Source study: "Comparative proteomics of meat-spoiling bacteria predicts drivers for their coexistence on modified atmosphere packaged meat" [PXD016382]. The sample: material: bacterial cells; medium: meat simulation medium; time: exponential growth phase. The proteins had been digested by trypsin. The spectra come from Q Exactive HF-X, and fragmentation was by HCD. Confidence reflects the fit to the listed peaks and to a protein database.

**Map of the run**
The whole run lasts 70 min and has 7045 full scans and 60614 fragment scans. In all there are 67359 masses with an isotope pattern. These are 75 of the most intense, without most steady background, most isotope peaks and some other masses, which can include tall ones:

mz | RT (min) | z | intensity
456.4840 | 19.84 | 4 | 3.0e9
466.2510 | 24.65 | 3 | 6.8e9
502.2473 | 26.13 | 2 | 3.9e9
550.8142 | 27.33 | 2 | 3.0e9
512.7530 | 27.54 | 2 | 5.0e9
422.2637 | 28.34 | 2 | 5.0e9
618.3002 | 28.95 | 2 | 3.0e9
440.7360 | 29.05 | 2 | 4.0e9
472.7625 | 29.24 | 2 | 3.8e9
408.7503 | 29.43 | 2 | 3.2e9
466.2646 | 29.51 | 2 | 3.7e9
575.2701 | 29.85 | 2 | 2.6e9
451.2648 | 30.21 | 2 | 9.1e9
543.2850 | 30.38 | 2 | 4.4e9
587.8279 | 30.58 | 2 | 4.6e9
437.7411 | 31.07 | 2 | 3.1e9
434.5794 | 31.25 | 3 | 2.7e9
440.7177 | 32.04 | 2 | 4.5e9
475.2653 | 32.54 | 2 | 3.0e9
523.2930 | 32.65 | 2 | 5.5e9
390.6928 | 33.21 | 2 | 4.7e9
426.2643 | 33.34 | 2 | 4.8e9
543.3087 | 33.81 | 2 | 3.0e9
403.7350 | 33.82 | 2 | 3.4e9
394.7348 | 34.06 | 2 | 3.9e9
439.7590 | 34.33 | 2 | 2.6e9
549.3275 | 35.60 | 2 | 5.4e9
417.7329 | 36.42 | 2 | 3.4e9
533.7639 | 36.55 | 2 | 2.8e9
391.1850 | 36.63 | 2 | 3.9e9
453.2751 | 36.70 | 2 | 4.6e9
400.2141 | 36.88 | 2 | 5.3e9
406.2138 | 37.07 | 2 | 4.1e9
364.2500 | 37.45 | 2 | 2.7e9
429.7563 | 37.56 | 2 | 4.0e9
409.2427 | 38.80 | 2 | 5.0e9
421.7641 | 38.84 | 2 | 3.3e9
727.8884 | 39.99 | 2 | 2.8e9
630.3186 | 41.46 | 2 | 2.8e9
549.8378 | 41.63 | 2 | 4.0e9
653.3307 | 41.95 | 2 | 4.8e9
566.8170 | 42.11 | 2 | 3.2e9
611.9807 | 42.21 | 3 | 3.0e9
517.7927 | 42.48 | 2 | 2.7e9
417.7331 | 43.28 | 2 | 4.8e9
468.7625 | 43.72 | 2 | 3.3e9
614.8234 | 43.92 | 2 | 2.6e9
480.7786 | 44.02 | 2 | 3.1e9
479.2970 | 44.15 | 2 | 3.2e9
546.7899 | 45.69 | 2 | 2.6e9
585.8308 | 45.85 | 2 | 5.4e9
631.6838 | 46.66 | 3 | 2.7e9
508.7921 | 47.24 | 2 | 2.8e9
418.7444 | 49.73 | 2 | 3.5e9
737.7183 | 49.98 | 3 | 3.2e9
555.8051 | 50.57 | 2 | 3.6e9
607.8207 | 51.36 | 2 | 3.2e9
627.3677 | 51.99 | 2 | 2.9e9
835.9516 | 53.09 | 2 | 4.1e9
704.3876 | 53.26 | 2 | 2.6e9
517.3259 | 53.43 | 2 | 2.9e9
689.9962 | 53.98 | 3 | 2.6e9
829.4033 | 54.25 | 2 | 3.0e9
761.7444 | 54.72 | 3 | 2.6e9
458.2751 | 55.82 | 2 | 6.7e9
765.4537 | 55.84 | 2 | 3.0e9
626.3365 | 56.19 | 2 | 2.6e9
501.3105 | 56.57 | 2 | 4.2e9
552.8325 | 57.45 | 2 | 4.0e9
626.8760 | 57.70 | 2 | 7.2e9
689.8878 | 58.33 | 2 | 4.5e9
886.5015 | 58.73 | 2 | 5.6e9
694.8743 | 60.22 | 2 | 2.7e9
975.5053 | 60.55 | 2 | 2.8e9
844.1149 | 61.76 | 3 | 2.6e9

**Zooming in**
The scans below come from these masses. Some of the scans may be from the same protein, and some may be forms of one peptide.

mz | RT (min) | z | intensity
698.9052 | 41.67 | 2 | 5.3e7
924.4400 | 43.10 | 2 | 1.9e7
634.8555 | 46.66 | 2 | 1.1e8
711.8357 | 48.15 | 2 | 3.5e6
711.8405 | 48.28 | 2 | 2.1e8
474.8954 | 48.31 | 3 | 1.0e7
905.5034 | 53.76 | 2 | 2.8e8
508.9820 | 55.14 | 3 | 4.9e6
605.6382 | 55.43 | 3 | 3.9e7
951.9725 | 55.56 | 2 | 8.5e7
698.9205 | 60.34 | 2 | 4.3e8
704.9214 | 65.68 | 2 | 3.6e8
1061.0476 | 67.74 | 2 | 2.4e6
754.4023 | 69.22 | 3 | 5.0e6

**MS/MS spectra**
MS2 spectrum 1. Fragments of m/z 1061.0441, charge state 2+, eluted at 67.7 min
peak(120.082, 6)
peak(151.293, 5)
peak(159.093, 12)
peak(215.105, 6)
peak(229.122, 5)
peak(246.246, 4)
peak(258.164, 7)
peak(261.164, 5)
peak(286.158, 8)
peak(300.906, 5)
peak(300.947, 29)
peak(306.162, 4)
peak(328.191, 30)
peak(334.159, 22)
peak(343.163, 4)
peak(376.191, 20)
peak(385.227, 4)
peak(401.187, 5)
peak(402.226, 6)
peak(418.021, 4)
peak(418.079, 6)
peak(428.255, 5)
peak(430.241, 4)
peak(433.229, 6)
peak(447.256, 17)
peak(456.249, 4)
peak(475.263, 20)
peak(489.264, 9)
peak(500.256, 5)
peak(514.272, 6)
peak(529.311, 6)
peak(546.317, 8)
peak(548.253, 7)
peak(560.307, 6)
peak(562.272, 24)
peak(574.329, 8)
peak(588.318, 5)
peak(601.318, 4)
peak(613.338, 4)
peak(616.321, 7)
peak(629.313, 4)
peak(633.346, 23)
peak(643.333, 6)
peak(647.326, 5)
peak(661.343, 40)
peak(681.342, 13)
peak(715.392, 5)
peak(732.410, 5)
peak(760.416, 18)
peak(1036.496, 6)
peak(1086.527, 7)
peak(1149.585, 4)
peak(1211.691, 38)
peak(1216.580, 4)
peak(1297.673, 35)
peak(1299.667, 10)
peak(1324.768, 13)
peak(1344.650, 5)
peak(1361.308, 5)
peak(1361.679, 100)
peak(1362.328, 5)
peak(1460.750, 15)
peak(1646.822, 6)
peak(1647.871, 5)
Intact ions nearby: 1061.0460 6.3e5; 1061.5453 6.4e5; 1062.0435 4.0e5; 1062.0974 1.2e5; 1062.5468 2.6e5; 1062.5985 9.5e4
Sequences that fit:
1) VDLFWVPDLSEM(+15.99)LANVEK (prob. 0.99)
Annotated peaks: 1361.679 y12, 661.343 b5, 1297.673 y12-CH4SO, 328.191 b3, 562.272 int DLFW, 633.346 a5, 334.159 int FW, 475.263 b4, 376.191 int DLF, 760.416 b6, 1460.750 y13, 681.342 y12^2+, 159.093 imm W, 489.264 y4, 286.158 int WV, 546.317 int LFWV, 258.164 int WV-CO, 433.229 int FWV, 1646.822 y14, 643.333 b5-H2O, 215.105 b2, 1036.496 y9, 560.307 y5, 120.082 imm F, 229.122 int DL, 1344.650 y12-NH3, 261.164 int LF, 343.163 int NVE, 1149.585 y10, 306.162 int FW-CO

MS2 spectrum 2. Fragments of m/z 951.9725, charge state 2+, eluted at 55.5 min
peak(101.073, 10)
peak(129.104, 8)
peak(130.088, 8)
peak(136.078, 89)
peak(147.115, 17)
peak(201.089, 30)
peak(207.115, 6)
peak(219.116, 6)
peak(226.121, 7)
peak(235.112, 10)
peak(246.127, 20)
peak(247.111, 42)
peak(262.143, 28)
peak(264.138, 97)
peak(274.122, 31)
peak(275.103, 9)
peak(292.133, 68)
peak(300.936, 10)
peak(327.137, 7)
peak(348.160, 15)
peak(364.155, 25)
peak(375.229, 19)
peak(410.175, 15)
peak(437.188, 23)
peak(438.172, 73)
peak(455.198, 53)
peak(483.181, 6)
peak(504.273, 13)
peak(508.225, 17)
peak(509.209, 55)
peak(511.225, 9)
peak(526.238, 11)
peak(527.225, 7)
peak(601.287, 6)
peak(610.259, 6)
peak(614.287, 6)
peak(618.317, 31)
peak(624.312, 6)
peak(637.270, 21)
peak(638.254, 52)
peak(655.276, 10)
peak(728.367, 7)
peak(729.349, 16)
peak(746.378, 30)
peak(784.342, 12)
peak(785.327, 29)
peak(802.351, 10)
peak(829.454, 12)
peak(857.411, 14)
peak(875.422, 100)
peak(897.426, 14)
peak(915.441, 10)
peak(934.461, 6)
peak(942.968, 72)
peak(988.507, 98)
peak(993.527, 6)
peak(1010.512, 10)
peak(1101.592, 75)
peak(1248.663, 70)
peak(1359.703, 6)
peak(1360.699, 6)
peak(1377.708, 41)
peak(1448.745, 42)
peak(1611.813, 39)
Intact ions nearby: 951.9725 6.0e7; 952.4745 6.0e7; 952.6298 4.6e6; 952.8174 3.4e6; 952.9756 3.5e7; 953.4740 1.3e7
Sequences that fit:
1) QYYAEFLIEQNELDK (prob. 0.99)
Annotated peaks: 875.422 y7, 988.507 y8, 264.138 a2, 136.078 imm Y, 1101.592 y9, 438.172 b3-NH3, 942.968 parent-H2O^2+, 1248.663 y10, 292.133 b2, 509.209 b4-NH3, 455.198 b3, 638.254 b5-NH3, 1448.745 y12, 1377.708 y11, 1611.813 y13, 274.122 b2-H2O, 618.317 y5, 746.378 y6, 201.089 int AE, 785.327 b6-NH3, 262.143 y2, 364.155 int YAE, 437.188 b3-H2O, 637.270 b5-H2O, 375.229 y3, 508.225 b4-H2O, 147.115 y1, 729.349 y6-NH3, 348.160 int AEF, 897.426 b7-H2O, 857.411 y7-H2O, 504.273 y4, 784.342 b6-H2O, 526.238 b4, 655.276 b5, 1010.512 b8-H2O, 802.351 b6, 235.112 int YA, 101.073 a1, 915.441 b7, 275.103 b2-NH3, 511.225 int YAEF, 130.088 y1-NH3, 129.104 y1-H2O, 728.367 y6-H2O, 327.137 int YY, 601.287 y5-NH3, 1360.699 y11-H2O 13C, 207.115 int YA-CO, 1359.703 y11-H2O

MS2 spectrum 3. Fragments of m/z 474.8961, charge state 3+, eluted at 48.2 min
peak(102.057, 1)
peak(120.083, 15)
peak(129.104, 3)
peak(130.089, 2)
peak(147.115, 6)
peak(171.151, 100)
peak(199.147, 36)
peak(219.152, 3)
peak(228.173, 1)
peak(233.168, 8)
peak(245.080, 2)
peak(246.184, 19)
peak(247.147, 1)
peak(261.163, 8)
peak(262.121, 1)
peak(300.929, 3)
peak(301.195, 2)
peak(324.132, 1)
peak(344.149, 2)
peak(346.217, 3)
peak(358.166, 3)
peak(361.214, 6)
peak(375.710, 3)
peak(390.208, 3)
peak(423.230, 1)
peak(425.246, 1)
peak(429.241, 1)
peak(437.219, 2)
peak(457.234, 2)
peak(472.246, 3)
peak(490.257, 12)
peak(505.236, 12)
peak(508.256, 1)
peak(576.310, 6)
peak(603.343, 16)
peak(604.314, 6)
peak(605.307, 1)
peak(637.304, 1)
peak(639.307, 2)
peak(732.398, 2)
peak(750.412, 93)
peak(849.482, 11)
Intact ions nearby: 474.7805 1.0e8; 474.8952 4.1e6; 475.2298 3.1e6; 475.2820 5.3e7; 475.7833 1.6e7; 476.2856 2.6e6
Sequences that fit:
1) HDALAEFSEFEK (prob. 0.90)
Annotated peaks: 120.083 imm F, 147.115 y1, 129.104 y1-H2O, 130.089 y1-NH3, 639.307 y5, 437.219 b4, 508.256 b5, 102.057 imm E, 324.132 b3, 637.304 b6, 423.230 y3
Probable co-eluting peptide: VVFLEDVK (2+), giving 199.147 b2, 246.184 y2, 346.217 b3, 361.214 y3, 490.257 y4, 603.343 y5, 750.412 y6, 849.482 y7

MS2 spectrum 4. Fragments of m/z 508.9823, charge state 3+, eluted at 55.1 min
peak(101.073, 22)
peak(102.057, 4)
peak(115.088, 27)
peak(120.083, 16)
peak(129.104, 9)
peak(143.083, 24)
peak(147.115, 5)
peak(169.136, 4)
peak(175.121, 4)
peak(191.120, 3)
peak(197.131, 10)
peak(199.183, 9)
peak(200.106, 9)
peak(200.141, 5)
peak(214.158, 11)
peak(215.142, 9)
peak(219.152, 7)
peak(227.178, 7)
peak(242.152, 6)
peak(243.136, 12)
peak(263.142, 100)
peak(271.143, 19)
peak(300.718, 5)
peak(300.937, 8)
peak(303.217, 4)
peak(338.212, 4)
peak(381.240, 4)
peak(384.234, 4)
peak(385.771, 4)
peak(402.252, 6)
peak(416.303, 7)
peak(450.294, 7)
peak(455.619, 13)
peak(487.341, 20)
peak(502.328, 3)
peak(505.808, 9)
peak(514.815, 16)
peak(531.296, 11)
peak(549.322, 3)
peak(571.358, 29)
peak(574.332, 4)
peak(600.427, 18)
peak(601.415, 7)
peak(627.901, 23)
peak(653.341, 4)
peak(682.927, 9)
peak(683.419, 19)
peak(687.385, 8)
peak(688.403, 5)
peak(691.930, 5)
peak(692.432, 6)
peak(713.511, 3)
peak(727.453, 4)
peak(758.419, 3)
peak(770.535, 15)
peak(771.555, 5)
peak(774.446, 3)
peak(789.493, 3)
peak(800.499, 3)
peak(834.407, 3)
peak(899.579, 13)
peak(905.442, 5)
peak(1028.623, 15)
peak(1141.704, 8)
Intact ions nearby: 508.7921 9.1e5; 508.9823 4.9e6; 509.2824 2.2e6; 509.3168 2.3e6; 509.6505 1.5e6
Sequences that fit:
1) AAQILEEGLLALRK (prob. 0.99)
Annotated peaks: 571.358 y10^2+, 115.088 a2, 143.083 b2, 627.901 y11^2+, 101.073 imm Q, 487.341 y4, 683.419 y12-NH3^2+, 271.143 b3, 600.427 y5, 514.815 y9^2+, 1028.623 y9, 770.535 y7, 899.579 y8, 243.136 int LE, 214.158 int QI-CO, 215.142 int LE-CO, 199.183 int IL-CO, 682.927 y12-H2O^2+, 200.106 int AQ, 505.808 y9-H2O^2+, 129.104 y1-H2O, 1141.704 y10, 450.294 y8^2+, 227.178 int IL, 416.303 y3, 242.152 int QI, 692.432 y12^2+ 13C, 691.930 y12^2+, 147.115 y1, 300.718 y5^2+, 200.141 y3-NH3^2+, 303.217 y2, 727.453 y13^2+, 385.771 y7^2+, 102.057 imm E, 713.511 y6

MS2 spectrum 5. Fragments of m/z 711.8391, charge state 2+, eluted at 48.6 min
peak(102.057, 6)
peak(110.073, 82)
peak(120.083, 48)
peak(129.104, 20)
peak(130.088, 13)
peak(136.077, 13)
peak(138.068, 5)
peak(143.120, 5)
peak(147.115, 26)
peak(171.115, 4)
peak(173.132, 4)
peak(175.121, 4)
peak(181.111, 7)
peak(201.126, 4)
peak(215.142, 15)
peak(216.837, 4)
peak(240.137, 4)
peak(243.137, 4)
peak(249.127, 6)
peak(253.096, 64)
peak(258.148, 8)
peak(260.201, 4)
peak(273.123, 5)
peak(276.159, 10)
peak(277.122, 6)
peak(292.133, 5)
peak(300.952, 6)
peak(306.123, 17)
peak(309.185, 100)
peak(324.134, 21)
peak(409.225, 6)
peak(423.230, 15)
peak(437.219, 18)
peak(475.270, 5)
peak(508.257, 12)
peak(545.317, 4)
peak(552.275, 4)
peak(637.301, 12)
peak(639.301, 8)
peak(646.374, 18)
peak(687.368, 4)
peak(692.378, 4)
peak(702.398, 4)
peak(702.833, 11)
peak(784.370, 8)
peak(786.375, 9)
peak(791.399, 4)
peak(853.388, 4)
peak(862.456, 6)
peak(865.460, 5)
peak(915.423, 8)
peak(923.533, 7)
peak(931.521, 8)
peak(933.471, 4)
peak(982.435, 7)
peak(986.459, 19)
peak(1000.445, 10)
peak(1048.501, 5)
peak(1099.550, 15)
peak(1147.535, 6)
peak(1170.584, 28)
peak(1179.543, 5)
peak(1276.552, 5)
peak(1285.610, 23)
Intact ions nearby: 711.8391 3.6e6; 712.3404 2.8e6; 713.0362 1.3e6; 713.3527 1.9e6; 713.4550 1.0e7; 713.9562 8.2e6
Same neutral mass as scan 3, in a different charge state and at about the same time. The peaks in common include that scan's b3, b4, b5, b6, y1, y3 and y5.
Sequences that fit:
1) HDALAEFSEFEK (prob. 0.99)
Annotated peaks: 110.073 imm H, 253.096 b2, 120.083 imm F, 1170.584 y10, 147.115 y1, 1285.610 y11, 324.134 b3, 129.104 y1-H2O, 986.459 y8, 437.219 b4, 306.123 b3-H2O, 423.230 y3, 1099.550 y9, 130.088 y1-NH3, 508.257 b5, 637.301 b6, 702.833 parent-H2O^2+, 1000.445 b9, 276.159 y2, 786.375 y6, 639.301 y5, 915.423 y7, 258.148 y2-H2O, 784.370 b7, 982.435 b9-H2O, 102.057 imm E, 409.225 a4, 277.122 int EF, 249.127 int EF-CO, 1276.552 b11, 853.388 b8-H2O, 552.275 y4

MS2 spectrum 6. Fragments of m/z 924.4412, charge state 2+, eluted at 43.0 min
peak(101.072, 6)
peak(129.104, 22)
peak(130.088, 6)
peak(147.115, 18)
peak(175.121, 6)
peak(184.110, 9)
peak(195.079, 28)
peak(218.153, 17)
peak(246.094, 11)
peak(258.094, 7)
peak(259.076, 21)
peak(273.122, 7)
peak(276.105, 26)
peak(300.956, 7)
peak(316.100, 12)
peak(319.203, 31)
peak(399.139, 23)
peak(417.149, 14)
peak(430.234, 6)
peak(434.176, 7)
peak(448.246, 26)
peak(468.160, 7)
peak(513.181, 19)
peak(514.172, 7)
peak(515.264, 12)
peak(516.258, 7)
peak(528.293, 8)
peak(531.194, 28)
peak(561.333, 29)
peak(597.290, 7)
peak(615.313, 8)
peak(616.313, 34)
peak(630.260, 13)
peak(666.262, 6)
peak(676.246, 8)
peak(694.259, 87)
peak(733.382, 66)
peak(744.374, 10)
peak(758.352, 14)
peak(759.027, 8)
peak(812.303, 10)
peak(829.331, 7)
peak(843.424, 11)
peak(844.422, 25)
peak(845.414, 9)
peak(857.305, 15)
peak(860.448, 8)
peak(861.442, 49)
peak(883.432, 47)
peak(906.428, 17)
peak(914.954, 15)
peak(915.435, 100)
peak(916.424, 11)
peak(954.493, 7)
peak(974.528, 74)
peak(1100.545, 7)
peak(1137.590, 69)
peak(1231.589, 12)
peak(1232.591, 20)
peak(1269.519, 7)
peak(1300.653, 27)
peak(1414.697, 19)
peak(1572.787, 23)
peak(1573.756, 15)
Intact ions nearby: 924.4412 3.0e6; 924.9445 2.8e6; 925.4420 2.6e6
Sequences that fit:
1) QM(+15.99)GTNYYLQGDIETAK (prob. 0.99)
Annotated peaks: 915.435 parent-H2O^2+, 694.259 b6-NH3, 974.528 y9, 1137.590 y10, 733.382 y7, 861.442 y8, 319.203 y3, 561.333 y5, 531.194 b5-NH3, 1300.653 y11, 276.105 b2, 448.246 y4, 844.422 y8-NH3, 1572.787 y14, 129.104 y1-H2O, 259.076 b2-NH3, 1414.697 y12, 147.115 y1, 218.153 y2, 417.149 b4-NH3, 316.100 b3-NH3, 843.424 y8-H2O, 258.094 b2-H2O, 434.176 b4, 273.122 int GTN, 130.088 y1-NH3, 101.072 a1, 430.234 y4-H2O

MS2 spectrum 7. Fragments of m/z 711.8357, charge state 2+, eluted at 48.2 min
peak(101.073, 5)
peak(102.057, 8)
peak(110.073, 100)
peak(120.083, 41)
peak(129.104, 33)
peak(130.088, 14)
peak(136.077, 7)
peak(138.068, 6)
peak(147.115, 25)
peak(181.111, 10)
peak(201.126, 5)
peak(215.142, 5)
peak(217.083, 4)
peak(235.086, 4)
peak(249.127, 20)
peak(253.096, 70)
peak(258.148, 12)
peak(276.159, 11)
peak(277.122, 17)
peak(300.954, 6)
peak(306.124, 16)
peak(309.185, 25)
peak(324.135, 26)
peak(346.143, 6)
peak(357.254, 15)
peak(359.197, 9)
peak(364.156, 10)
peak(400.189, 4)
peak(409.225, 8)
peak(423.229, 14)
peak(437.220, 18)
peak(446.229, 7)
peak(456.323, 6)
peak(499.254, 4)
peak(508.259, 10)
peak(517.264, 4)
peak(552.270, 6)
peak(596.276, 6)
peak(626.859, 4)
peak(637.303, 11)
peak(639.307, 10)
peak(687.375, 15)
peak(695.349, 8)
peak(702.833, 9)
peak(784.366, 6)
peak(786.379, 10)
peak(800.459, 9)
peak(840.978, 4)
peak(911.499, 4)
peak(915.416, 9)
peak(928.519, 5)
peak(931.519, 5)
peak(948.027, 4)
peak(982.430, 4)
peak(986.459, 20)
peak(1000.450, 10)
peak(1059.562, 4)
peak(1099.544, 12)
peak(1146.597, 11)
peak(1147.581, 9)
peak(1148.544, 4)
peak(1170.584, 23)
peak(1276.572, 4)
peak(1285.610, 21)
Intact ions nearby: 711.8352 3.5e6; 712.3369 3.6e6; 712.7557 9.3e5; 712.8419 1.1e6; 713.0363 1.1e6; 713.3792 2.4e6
Same precursor as scan 5 and at about the same time. The peaks in common include scan 5's y4, y5, y6, y7, y8, y9, y10 and y11.
Sequences that fit:
1) HDALAEFSEFEK (prob. 0.90)
Annotated peaks: 110.073 imm H, 253.096 b2, 120.083 imm F, 129.104 y1-H2O, 324.135 b3, 147.115 y1, 1170.584 y10, 1285.610 y11, 986.459 y8, 437.220 b4, 306.124 b3-H2O, 130.088 y1-NH3, 423.229 y3, 1099.544 y9, 258.148 y2-H2O, 276.159 y2, 637.303 b6, 639.307 y5, 508.259 b5, 1000.450 b9, 786.379 y6, 702.833 parent-H2O^2+, 915.416 y7, 409.225 a4, 102.057 imm E, 784.366 b7, 552.270 y4, 217.083 int SE, 235.086 b2-H2O, 1276.572 b11
Probable co-eluting peptide: FESMQIGLASPDK (2+), giving 277.122 b2, 359.197 y3, 364.156 b3, 446.229 y4, 687.375 y7, 800.459 y8, 928.519 y9, 1059.562 y10, 1146.597 y11

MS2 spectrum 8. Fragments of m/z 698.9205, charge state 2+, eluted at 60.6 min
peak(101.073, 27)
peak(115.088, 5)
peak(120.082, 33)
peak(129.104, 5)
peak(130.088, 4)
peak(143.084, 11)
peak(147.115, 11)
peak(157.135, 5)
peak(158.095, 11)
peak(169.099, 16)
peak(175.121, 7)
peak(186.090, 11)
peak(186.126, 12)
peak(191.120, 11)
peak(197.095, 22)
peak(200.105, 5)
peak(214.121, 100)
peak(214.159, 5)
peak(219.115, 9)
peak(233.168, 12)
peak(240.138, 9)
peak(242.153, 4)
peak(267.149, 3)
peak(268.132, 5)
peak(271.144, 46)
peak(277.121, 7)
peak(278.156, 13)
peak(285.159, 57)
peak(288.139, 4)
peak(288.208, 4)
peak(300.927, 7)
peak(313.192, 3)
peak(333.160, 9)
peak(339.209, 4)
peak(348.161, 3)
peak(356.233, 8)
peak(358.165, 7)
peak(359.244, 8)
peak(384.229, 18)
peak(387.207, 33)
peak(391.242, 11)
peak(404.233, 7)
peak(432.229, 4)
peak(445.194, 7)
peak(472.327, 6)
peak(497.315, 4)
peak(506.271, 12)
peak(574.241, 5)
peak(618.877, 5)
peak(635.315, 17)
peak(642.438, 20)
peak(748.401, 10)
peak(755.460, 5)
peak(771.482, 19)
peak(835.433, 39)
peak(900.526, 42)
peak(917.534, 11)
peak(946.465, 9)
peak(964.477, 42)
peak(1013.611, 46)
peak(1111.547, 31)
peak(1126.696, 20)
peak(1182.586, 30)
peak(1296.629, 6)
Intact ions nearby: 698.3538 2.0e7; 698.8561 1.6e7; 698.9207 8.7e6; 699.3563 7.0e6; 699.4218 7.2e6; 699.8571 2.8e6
Compared with scan 4, this peptide measures about 128.10 Da lighter. Shared peaks include that scan's b2 and b3. Shifted by that mass: scan 4's y2 to 175.121 (y1 here), y3 to 288.208 (y2 here), y4 to 359.244 (y3 here), y5 to 472.327 (y4 here), y7 to 642.438 (y6 here).
Sequences that fit:
1) AAQILEEGLLALR (prob. 0.99)
Annotated peaks: 271.144 b3, 1013.611 y9, 900.526 y8, 101.073 imm Q, 1126.696 y10, 642.438 y6, 771.482 y7, 384.229 b4, 158.095 y1-NH3, 143.084 b2, 359.244 y3, 356.233 a4, 175.121 y1, 472.327 y4, 115.088 a2, 618.877 y11-H2O^2+, 288.208 y2, 497.315 b5, 313.192 int AQI
Probable co-eluting peptide: VNAFESIEDIMK (2+), giving 147.115 y1, 214.121 b2, 278.156 y2, 285.159 b3, 391.242 y3, 432.229 b4, 506.271 y4, 635.315 y5, 748.401 y6, 835.433 y7, 964.477 y8, 1111.547 y9, 1182.586 y10, 1296.629 y11

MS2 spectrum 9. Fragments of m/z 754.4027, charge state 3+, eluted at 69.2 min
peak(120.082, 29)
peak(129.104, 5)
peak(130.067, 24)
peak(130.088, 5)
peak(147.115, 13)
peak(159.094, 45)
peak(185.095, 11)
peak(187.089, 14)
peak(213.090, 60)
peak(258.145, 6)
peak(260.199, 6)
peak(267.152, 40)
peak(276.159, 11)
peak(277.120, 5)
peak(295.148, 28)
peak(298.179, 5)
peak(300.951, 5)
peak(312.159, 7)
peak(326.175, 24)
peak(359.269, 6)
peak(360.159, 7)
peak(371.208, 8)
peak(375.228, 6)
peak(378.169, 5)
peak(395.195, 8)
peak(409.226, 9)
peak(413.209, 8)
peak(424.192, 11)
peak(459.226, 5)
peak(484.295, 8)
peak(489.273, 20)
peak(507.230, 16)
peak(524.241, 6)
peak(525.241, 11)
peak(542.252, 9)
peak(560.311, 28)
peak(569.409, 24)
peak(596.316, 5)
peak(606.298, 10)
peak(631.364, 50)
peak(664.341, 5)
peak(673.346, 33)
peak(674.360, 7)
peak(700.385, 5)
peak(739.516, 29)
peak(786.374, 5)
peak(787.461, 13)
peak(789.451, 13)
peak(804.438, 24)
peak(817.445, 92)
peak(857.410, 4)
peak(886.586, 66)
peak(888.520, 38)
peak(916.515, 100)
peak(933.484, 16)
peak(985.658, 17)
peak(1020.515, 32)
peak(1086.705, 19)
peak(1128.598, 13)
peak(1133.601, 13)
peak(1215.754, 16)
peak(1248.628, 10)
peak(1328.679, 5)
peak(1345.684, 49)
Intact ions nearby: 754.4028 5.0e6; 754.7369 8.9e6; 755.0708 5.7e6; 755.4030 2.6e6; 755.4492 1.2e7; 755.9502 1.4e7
Sequences that fit:
1) RVDLFWVPDLSEMLANVEK (prob. 0.99)
Annotated peaks: 916.515 b7, 817.445 b6, 213.090 int PD, 631.364 b5, 1345.684 y12, 159.094 imm W, 888.520 a7, 673.346 y12^2+, 1020.515 y9, 120.082 imm F, 560.311 y5, 326.175 int PDL, 804.438 y7, 489.273 y4, 933.484 y8, 1133.601 y10, 1128.598 b9, 789.451 a6, 147.115 y1, 185.095 int PD-CO, 276.159 y2, 1248.628 y11, 409.226 b6^2+, 542.252 int PDLSE, 484.295 b4, 413.209 int PDLS, 371.208 b3, 312.159 int VPD, 375.228 y3, 258.145 y2-H2O, 129.104 y1-H2O, 664.341 y12-H2O^2+, 130.088 y1-NH3

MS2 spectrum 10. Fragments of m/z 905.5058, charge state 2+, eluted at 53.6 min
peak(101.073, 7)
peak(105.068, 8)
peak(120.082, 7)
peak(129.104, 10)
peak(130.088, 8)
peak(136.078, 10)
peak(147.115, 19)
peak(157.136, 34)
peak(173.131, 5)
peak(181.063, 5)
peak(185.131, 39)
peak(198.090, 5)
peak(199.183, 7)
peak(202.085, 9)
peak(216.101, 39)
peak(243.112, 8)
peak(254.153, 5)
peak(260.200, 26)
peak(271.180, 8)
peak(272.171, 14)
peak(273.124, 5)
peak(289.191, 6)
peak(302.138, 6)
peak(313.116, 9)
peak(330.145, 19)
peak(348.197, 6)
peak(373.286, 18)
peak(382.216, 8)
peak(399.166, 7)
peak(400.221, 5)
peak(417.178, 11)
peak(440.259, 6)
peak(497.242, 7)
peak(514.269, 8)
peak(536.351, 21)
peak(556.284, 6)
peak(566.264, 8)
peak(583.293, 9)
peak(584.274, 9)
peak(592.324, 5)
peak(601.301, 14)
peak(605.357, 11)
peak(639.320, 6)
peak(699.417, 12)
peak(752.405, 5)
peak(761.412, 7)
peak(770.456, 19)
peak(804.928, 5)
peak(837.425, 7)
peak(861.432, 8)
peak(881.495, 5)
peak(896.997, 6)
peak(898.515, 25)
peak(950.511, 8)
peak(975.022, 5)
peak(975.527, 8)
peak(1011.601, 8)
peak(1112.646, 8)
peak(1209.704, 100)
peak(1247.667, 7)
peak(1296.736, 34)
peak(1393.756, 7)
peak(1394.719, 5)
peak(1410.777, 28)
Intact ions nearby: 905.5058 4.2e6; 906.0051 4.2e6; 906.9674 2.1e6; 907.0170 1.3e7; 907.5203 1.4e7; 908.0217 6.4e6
Sequences that fit:
1) ALSQNSPTIQAYYILK (prob. 0.99)
Annotated peaks: 1209.704 y10, 185.131 b2, 216.101 int SQ, 1296.736 y11, 157.136 a2, 1410.777 y12, 260.200 y2, 898.515 y7, 536.351 y4, 770.456 y6, 330.145 int SQN, 147.115 y1, 373.286 y3, 601.301 b6, 699.417 y5, 605.357 y10^2+, 417.178 int SQNS, 136.078 imm Y, 129.104 y1-H2O, 202.085 int NS, 583.293 b6-H2O, 584.274 b6-NH3, 1112.646 y9, 514.269 b5, 1011.601 y8, 243.112 int QN, 382.216 b4-H2O, 130.088 y1-NH3, 497.242 b5-NH3, 1393.756 y12-NH3, 761.412 y13-NH3^2+, 101.073 imm Q, 896.997 parent-NH3^2+, 440.259 int PTIQ, 254.153 b3-H2O, 400.221 b4, 881.495 y7-NH3, 198.090 int SQ-H2O, 804.928 y14-NH3^2+

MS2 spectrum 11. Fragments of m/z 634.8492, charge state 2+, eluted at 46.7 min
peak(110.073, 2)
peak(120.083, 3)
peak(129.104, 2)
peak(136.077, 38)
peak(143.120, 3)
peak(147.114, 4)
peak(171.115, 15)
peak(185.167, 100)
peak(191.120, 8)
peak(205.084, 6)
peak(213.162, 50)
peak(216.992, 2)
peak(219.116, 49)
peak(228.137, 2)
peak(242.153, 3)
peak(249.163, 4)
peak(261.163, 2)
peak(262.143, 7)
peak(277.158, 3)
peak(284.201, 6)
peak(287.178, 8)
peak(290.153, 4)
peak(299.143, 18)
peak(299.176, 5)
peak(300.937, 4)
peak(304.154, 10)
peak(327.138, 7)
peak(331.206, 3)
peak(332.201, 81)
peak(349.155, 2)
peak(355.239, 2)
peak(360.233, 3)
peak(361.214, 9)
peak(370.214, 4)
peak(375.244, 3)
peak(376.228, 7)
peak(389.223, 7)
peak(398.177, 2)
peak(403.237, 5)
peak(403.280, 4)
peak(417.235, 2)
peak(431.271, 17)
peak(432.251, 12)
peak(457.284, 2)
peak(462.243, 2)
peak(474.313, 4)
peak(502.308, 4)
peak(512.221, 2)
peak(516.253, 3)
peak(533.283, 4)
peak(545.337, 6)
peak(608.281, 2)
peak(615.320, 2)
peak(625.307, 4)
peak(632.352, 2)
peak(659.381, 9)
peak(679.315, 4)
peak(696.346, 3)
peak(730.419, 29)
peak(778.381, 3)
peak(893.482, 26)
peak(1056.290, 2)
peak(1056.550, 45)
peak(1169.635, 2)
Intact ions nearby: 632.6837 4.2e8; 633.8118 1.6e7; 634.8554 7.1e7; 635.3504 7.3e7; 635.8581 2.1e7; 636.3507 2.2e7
Sequences that fit:
1) VIYYANLAVDK (prob. 0.90)
Annotated peaks: 185.167 a2, 213.162 b2, 1056.550 y9, 136.077 imm Y, 730.419 y7, 893.482 y8, 299.143 int YY-CO, 171.115 int AV, 432.251 y4, 659.381 y6, 361.214 y3, 327.138 int YY, 376.228 b3, 262.143 y2, 545.337 y5, 284.201 int LAV, 299.176 int ANL, 370.214 int ANLA, 249.163 int IY-CO, 147.114 y1, 143.120 int AV-CO, 277.158 int IY, 129.104 y1-H2O, 349.155 int YAN, 228.137 int NL, 398.177 int YYA, 1169.635 y10, 462.243 int YANL, 512.221 int YYAN

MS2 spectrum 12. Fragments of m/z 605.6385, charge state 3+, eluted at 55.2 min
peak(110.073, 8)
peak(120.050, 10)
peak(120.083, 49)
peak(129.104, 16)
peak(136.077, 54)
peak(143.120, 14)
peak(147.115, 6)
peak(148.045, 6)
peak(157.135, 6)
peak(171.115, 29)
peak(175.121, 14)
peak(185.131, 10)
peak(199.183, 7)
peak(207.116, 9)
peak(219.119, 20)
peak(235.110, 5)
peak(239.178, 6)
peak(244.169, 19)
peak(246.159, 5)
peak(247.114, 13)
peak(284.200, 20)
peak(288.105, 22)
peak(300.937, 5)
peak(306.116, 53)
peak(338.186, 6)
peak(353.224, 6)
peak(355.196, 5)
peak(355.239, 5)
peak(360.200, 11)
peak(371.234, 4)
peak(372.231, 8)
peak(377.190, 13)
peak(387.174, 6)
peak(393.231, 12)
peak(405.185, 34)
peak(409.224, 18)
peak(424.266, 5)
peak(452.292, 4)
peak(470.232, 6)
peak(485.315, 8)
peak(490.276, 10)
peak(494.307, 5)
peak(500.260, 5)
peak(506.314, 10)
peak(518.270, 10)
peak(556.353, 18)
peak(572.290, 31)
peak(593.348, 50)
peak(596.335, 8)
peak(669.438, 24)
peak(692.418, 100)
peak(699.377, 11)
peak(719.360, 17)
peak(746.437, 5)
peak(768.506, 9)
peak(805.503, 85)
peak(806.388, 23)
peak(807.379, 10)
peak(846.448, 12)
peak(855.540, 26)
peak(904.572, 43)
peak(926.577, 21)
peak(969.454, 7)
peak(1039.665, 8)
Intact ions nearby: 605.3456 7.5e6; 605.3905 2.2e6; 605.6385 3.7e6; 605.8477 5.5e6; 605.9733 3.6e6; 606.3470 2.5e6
Sequences that fit:
1) KTPSLGDFYSFYAYR (prob. 0.99)
Annotated peaks: 136.077 imm Y, 120.083 imm F, 572.290 y4, 806.388 y6, 409.224 y3, 719.360 y5, 175.121 y1, 846.448 b8, 699.377 b7, 969.454 y7, 470.232 int PSLGD, 338.186 y2
Probable co-eluting peptide: VALASVLALQPK (2+), giving 147.115 y1, 171.115 b2, 244.169 y2, 284.200 b3, 355.239 b4, 372.231 y3, 485.315 y4, 556.353 y5, 669.438 y6, 768.506 y7, 855.540 y8, 926.577 y9, 1039.665 y10

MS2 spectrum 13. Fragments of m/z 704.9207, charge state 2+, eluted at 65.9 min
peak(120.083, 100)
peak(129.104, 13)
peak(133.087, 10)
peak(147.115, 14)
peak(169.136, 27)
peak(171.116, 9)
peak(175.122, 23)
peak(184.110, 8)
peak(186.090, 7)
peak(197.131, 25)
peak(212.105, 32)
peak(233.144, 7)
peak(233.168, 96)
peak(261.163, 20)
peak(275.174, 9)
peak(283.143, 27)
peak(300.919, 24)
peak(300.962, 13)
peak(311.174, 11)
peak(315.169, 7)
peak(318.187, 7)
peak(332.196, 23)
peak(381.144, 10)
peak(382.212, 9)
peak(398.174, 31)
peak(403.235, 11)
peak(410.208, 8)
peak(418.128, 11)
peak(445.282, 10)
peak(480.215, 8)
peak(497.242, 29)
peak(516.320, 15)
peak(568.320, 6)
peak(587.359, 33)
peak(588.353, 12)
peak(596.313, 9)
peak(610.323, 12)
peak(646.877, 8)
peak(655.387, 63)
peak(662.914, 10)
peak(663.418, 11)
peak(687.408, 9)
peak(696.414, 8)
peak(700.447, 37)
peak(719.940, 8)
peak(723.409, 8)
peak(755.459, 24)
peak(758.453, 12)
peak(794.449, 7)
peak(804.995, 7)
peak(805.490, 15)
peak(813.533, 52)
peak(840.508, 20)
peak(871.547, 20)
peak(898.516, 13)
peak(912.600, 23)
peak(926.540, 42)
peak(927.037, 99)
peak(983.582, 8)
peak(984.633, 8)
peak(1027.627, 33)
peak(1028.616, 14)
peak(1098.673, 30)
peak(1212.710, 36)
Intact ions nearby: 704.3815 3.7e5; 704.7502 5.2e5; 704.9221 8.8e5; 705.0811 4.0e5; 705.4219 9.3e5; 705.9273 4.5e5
Sequences that fit:
1) VPNADVLLAILDR (prob. 0.99)
Annotated peaks: 655.387 y12^2+, 813.533 y7, 700.447 y6, 1212.710 y11, 587.359 y5, 1027.627 y9, 398.174 int PNAD, 1098.673 y10, 497.242 b5, 283.143 int PNA, 169.136 a2, 197.131 b2, 175.122 y1, 912.600 y8, 516.320 y4, 610.323 int PNADVL, 403.235 y3, 311.174 b3, 596.313 b6, 382.212 b4, 646.877 y12-NH3^2+, 480.215 b5-NH3, 696.414 parent-NH3^2+, 568.320 a6
Probable co-eluting peptide: FLGDAVANPVRPFVAIIGGAK (3+), giving 147.115 y1, 261.163 b2, 275.174 y3, 318.187 b3, 332.196 y4, 445.282 y5

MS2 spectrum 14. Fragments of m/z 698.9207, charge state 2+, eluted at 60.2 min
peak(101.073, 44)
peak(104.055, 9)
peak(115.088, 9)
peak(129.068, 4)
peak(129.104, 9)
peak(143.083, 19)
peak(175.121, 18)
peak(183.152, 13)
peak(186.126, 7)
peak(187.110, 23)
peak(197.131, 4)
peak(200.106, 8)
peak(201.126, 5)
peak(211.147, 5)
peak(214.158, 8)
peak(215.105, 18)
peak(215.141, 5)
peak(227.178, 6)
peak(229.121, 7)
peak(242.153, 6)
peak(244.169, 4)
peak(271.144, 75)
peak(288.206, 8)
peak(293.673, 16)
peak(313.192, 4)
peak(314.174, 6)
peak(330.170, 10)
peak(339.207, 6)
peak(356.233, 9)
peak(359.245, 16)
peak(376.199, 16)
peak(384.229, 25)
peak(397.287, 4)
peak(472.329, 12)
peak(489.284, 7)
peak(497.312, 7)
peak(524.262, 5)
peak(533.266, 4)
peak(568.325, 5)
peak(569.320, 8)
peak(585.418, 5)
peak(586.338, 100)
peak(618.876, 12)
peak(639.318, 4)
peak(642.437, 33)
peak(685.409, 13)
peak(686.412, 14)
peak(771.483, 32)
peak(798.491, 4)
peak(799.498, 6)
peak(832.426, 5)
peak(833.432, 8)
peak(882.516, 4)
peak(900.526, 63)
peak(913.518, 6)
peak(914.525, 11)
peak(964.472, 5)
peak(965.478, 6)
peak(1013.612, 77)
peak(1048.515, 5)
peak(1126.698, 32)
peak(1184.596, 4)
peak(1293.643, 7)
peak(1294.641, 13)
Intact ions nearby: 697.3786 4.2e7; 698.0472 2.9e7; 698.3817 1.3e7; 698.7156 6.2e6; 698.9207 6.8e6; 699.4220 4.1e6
The same precursor as scan 8 and at about the same time. Recurring here: that scan's y2, y3, y4, y6, y7, y8, y9 and y10.
Sequences that fit:
1) AAQILEEGLLALR (prob. 0.99)
Annotated peaks: 1013.612 y9, 271.144 b3, 900.526 y8, 101.073 imm Q, 642.437 y6, 771.483 y7, 1126.698 y10, 384.229 b4, 143.083 b2, 175.121 y1, 359.245 y3, 472.329 y4, 618.876 y11-H2O^2+, 115.088 a2, 356.233 a4, 288.206 y2, 214.158 int QI-CO, 200.106 int AQ, 497.312 b5, 227.178 int IL, 242.153 int QI, 585.418 y5, 313.192 int AQI, 882.516 y8-H2O

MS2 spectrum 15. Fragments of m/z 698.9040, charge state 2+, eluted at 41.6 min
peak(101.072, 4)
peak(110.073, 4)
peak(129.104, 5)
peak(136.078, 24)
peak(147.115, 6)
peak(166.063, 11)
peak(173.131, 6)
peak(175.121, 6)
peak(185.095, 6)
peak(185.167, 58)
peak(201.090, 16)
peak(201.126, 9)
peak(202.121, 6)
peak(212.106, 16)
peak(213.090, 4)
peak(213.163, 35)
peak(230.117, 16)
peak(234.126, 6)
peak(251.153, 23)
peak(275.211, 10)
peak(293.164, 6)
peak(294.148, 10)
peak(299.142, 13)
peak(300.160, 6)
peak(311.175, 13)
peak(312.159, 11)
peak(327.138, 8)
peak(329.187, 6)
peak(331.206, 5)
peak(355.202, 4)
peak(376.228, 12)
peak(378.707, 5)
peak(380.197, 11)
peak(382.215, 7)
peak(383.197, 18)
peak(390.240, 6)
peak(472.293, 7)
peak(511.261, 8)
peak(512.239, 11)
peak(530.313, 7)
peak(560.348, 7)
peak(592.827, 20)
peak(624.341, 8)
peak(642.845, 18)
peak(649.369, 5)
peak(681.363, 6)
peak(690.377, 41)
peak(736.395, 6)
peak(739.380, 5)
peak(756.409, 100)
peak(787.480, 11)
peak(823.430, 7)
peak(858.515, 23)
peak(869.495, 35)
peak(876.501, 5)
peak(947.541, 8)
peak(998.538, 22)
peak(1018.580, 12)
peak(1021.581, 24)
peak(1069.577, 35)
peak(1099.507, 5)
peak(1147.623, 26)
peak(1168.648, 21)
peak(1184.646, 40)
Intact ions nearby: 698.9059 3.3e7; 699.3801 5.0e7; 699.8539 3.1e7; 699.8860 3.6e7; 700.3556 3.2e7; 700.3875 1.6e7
Against scan 11, this peptide measures about 128.11 Da heavier. Shared peaks include that scan's b2, b3 and y1. Moved by the same mass: scan 11's y4 to 560.348 (y5 here), y6 to 787.480 (y7 here), y7 to 858.515 (y8 here), y8 to 1021.581 (y9 here), y9 to 1184.646 (y10 here).
Sequences that fit:
1) VIYYANLAVDKK (prob. 0.99)
Annotated peaks: 185.167 a2, 1184.646 y10, 213.163 b2, 1021.581 y9, 136.078 imm Y, 858.515 y8, 592.827 y10^2+, 376.228 b3, 787.480 y7, 275.211 y2, 511.261 int IYYA, 560.348 y5, 147.115 y1, 390.240 y3, 649.369 y11^2+, 129.104 y1-H2O

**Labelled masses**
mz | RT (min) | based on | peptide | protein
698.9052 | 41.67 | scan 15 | VIYYANLAVDKK | Helix-turn-helix transcriptional regulator (A0A9Q3SVL9)
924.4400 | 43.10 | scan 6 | QM(+15.99)GTNYYLQGDIETAK | Helix-turn-helix transcriptional regulator (A0A9Q3SVL9)
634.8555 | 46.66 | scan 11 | VIYYANLAVDK | Helix-turn-helix transcriptional regulator (A0A9Q3SVL9)
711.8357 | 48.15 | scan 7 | HDALAEFSEFEK | Helix-turn-helix transcriptional regulator (A0A9Q3SVL9)
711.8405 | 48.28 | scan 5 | HDALAEFSEFEK | Helix-turn-helix transcriptional regulator (A0A9Q3SVL9)
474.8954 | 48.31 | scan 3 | HDALAEFSEFEK | Helix-turn-helix transcriptional regulator (A0A9Q3SVL9)
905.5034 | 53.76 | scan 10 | ALSQNSPTIQAYYILK | Helix-turn-helix transcriptional regulator (A0A9Q3SVL9)
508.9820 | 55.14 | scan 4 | AAQILEEGLLALRK | Helix-turn-helix transcriptional regulator (A0A9Q3SVL9)
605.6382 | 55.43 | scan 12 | KTPSLGDFYSFYAYR | Helix-turn-helix transcriptional regulator (A0A9Q3SVL9)
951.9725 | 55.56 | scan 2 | QYYAEFLIEQNELDK | Helix-turn-helix transcriptional regulator (A0A9Q3SVL9)
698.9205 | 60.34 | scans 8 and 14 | AAQILEEGLLALR | Helix-turn-helix transcriptional regulator (A0A9Q3SVL9)
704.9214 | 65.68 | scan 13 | VPNADVLLAILDR | Helix-turn-helix transcriptional regulator (A0A9Q3SVL9)
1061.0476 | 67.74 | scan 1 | VDLFWVPDLSEM(+15.99)LANVEK | Helix-turn-helix transcriptional regulator (A0A9Q3SVL9)
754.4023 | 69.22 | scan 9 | RVDLFWVPDLSEMLANVEK | Helix-turn-helix transcriptional regulator (A0A9Q3SVL9)

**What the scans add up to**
- Scans 1, 2, 3, 4, 5, 6, 7, 8, 9, 10, 11, 12, 13, 14 and 15: 12 peptides of Helix-turn-helix transcriptional regulator (C122C_1533, A0A9Q3SVL9). These scans cover residues 48-60, 91-118, 132-173 and 202-249 of its 288 residues.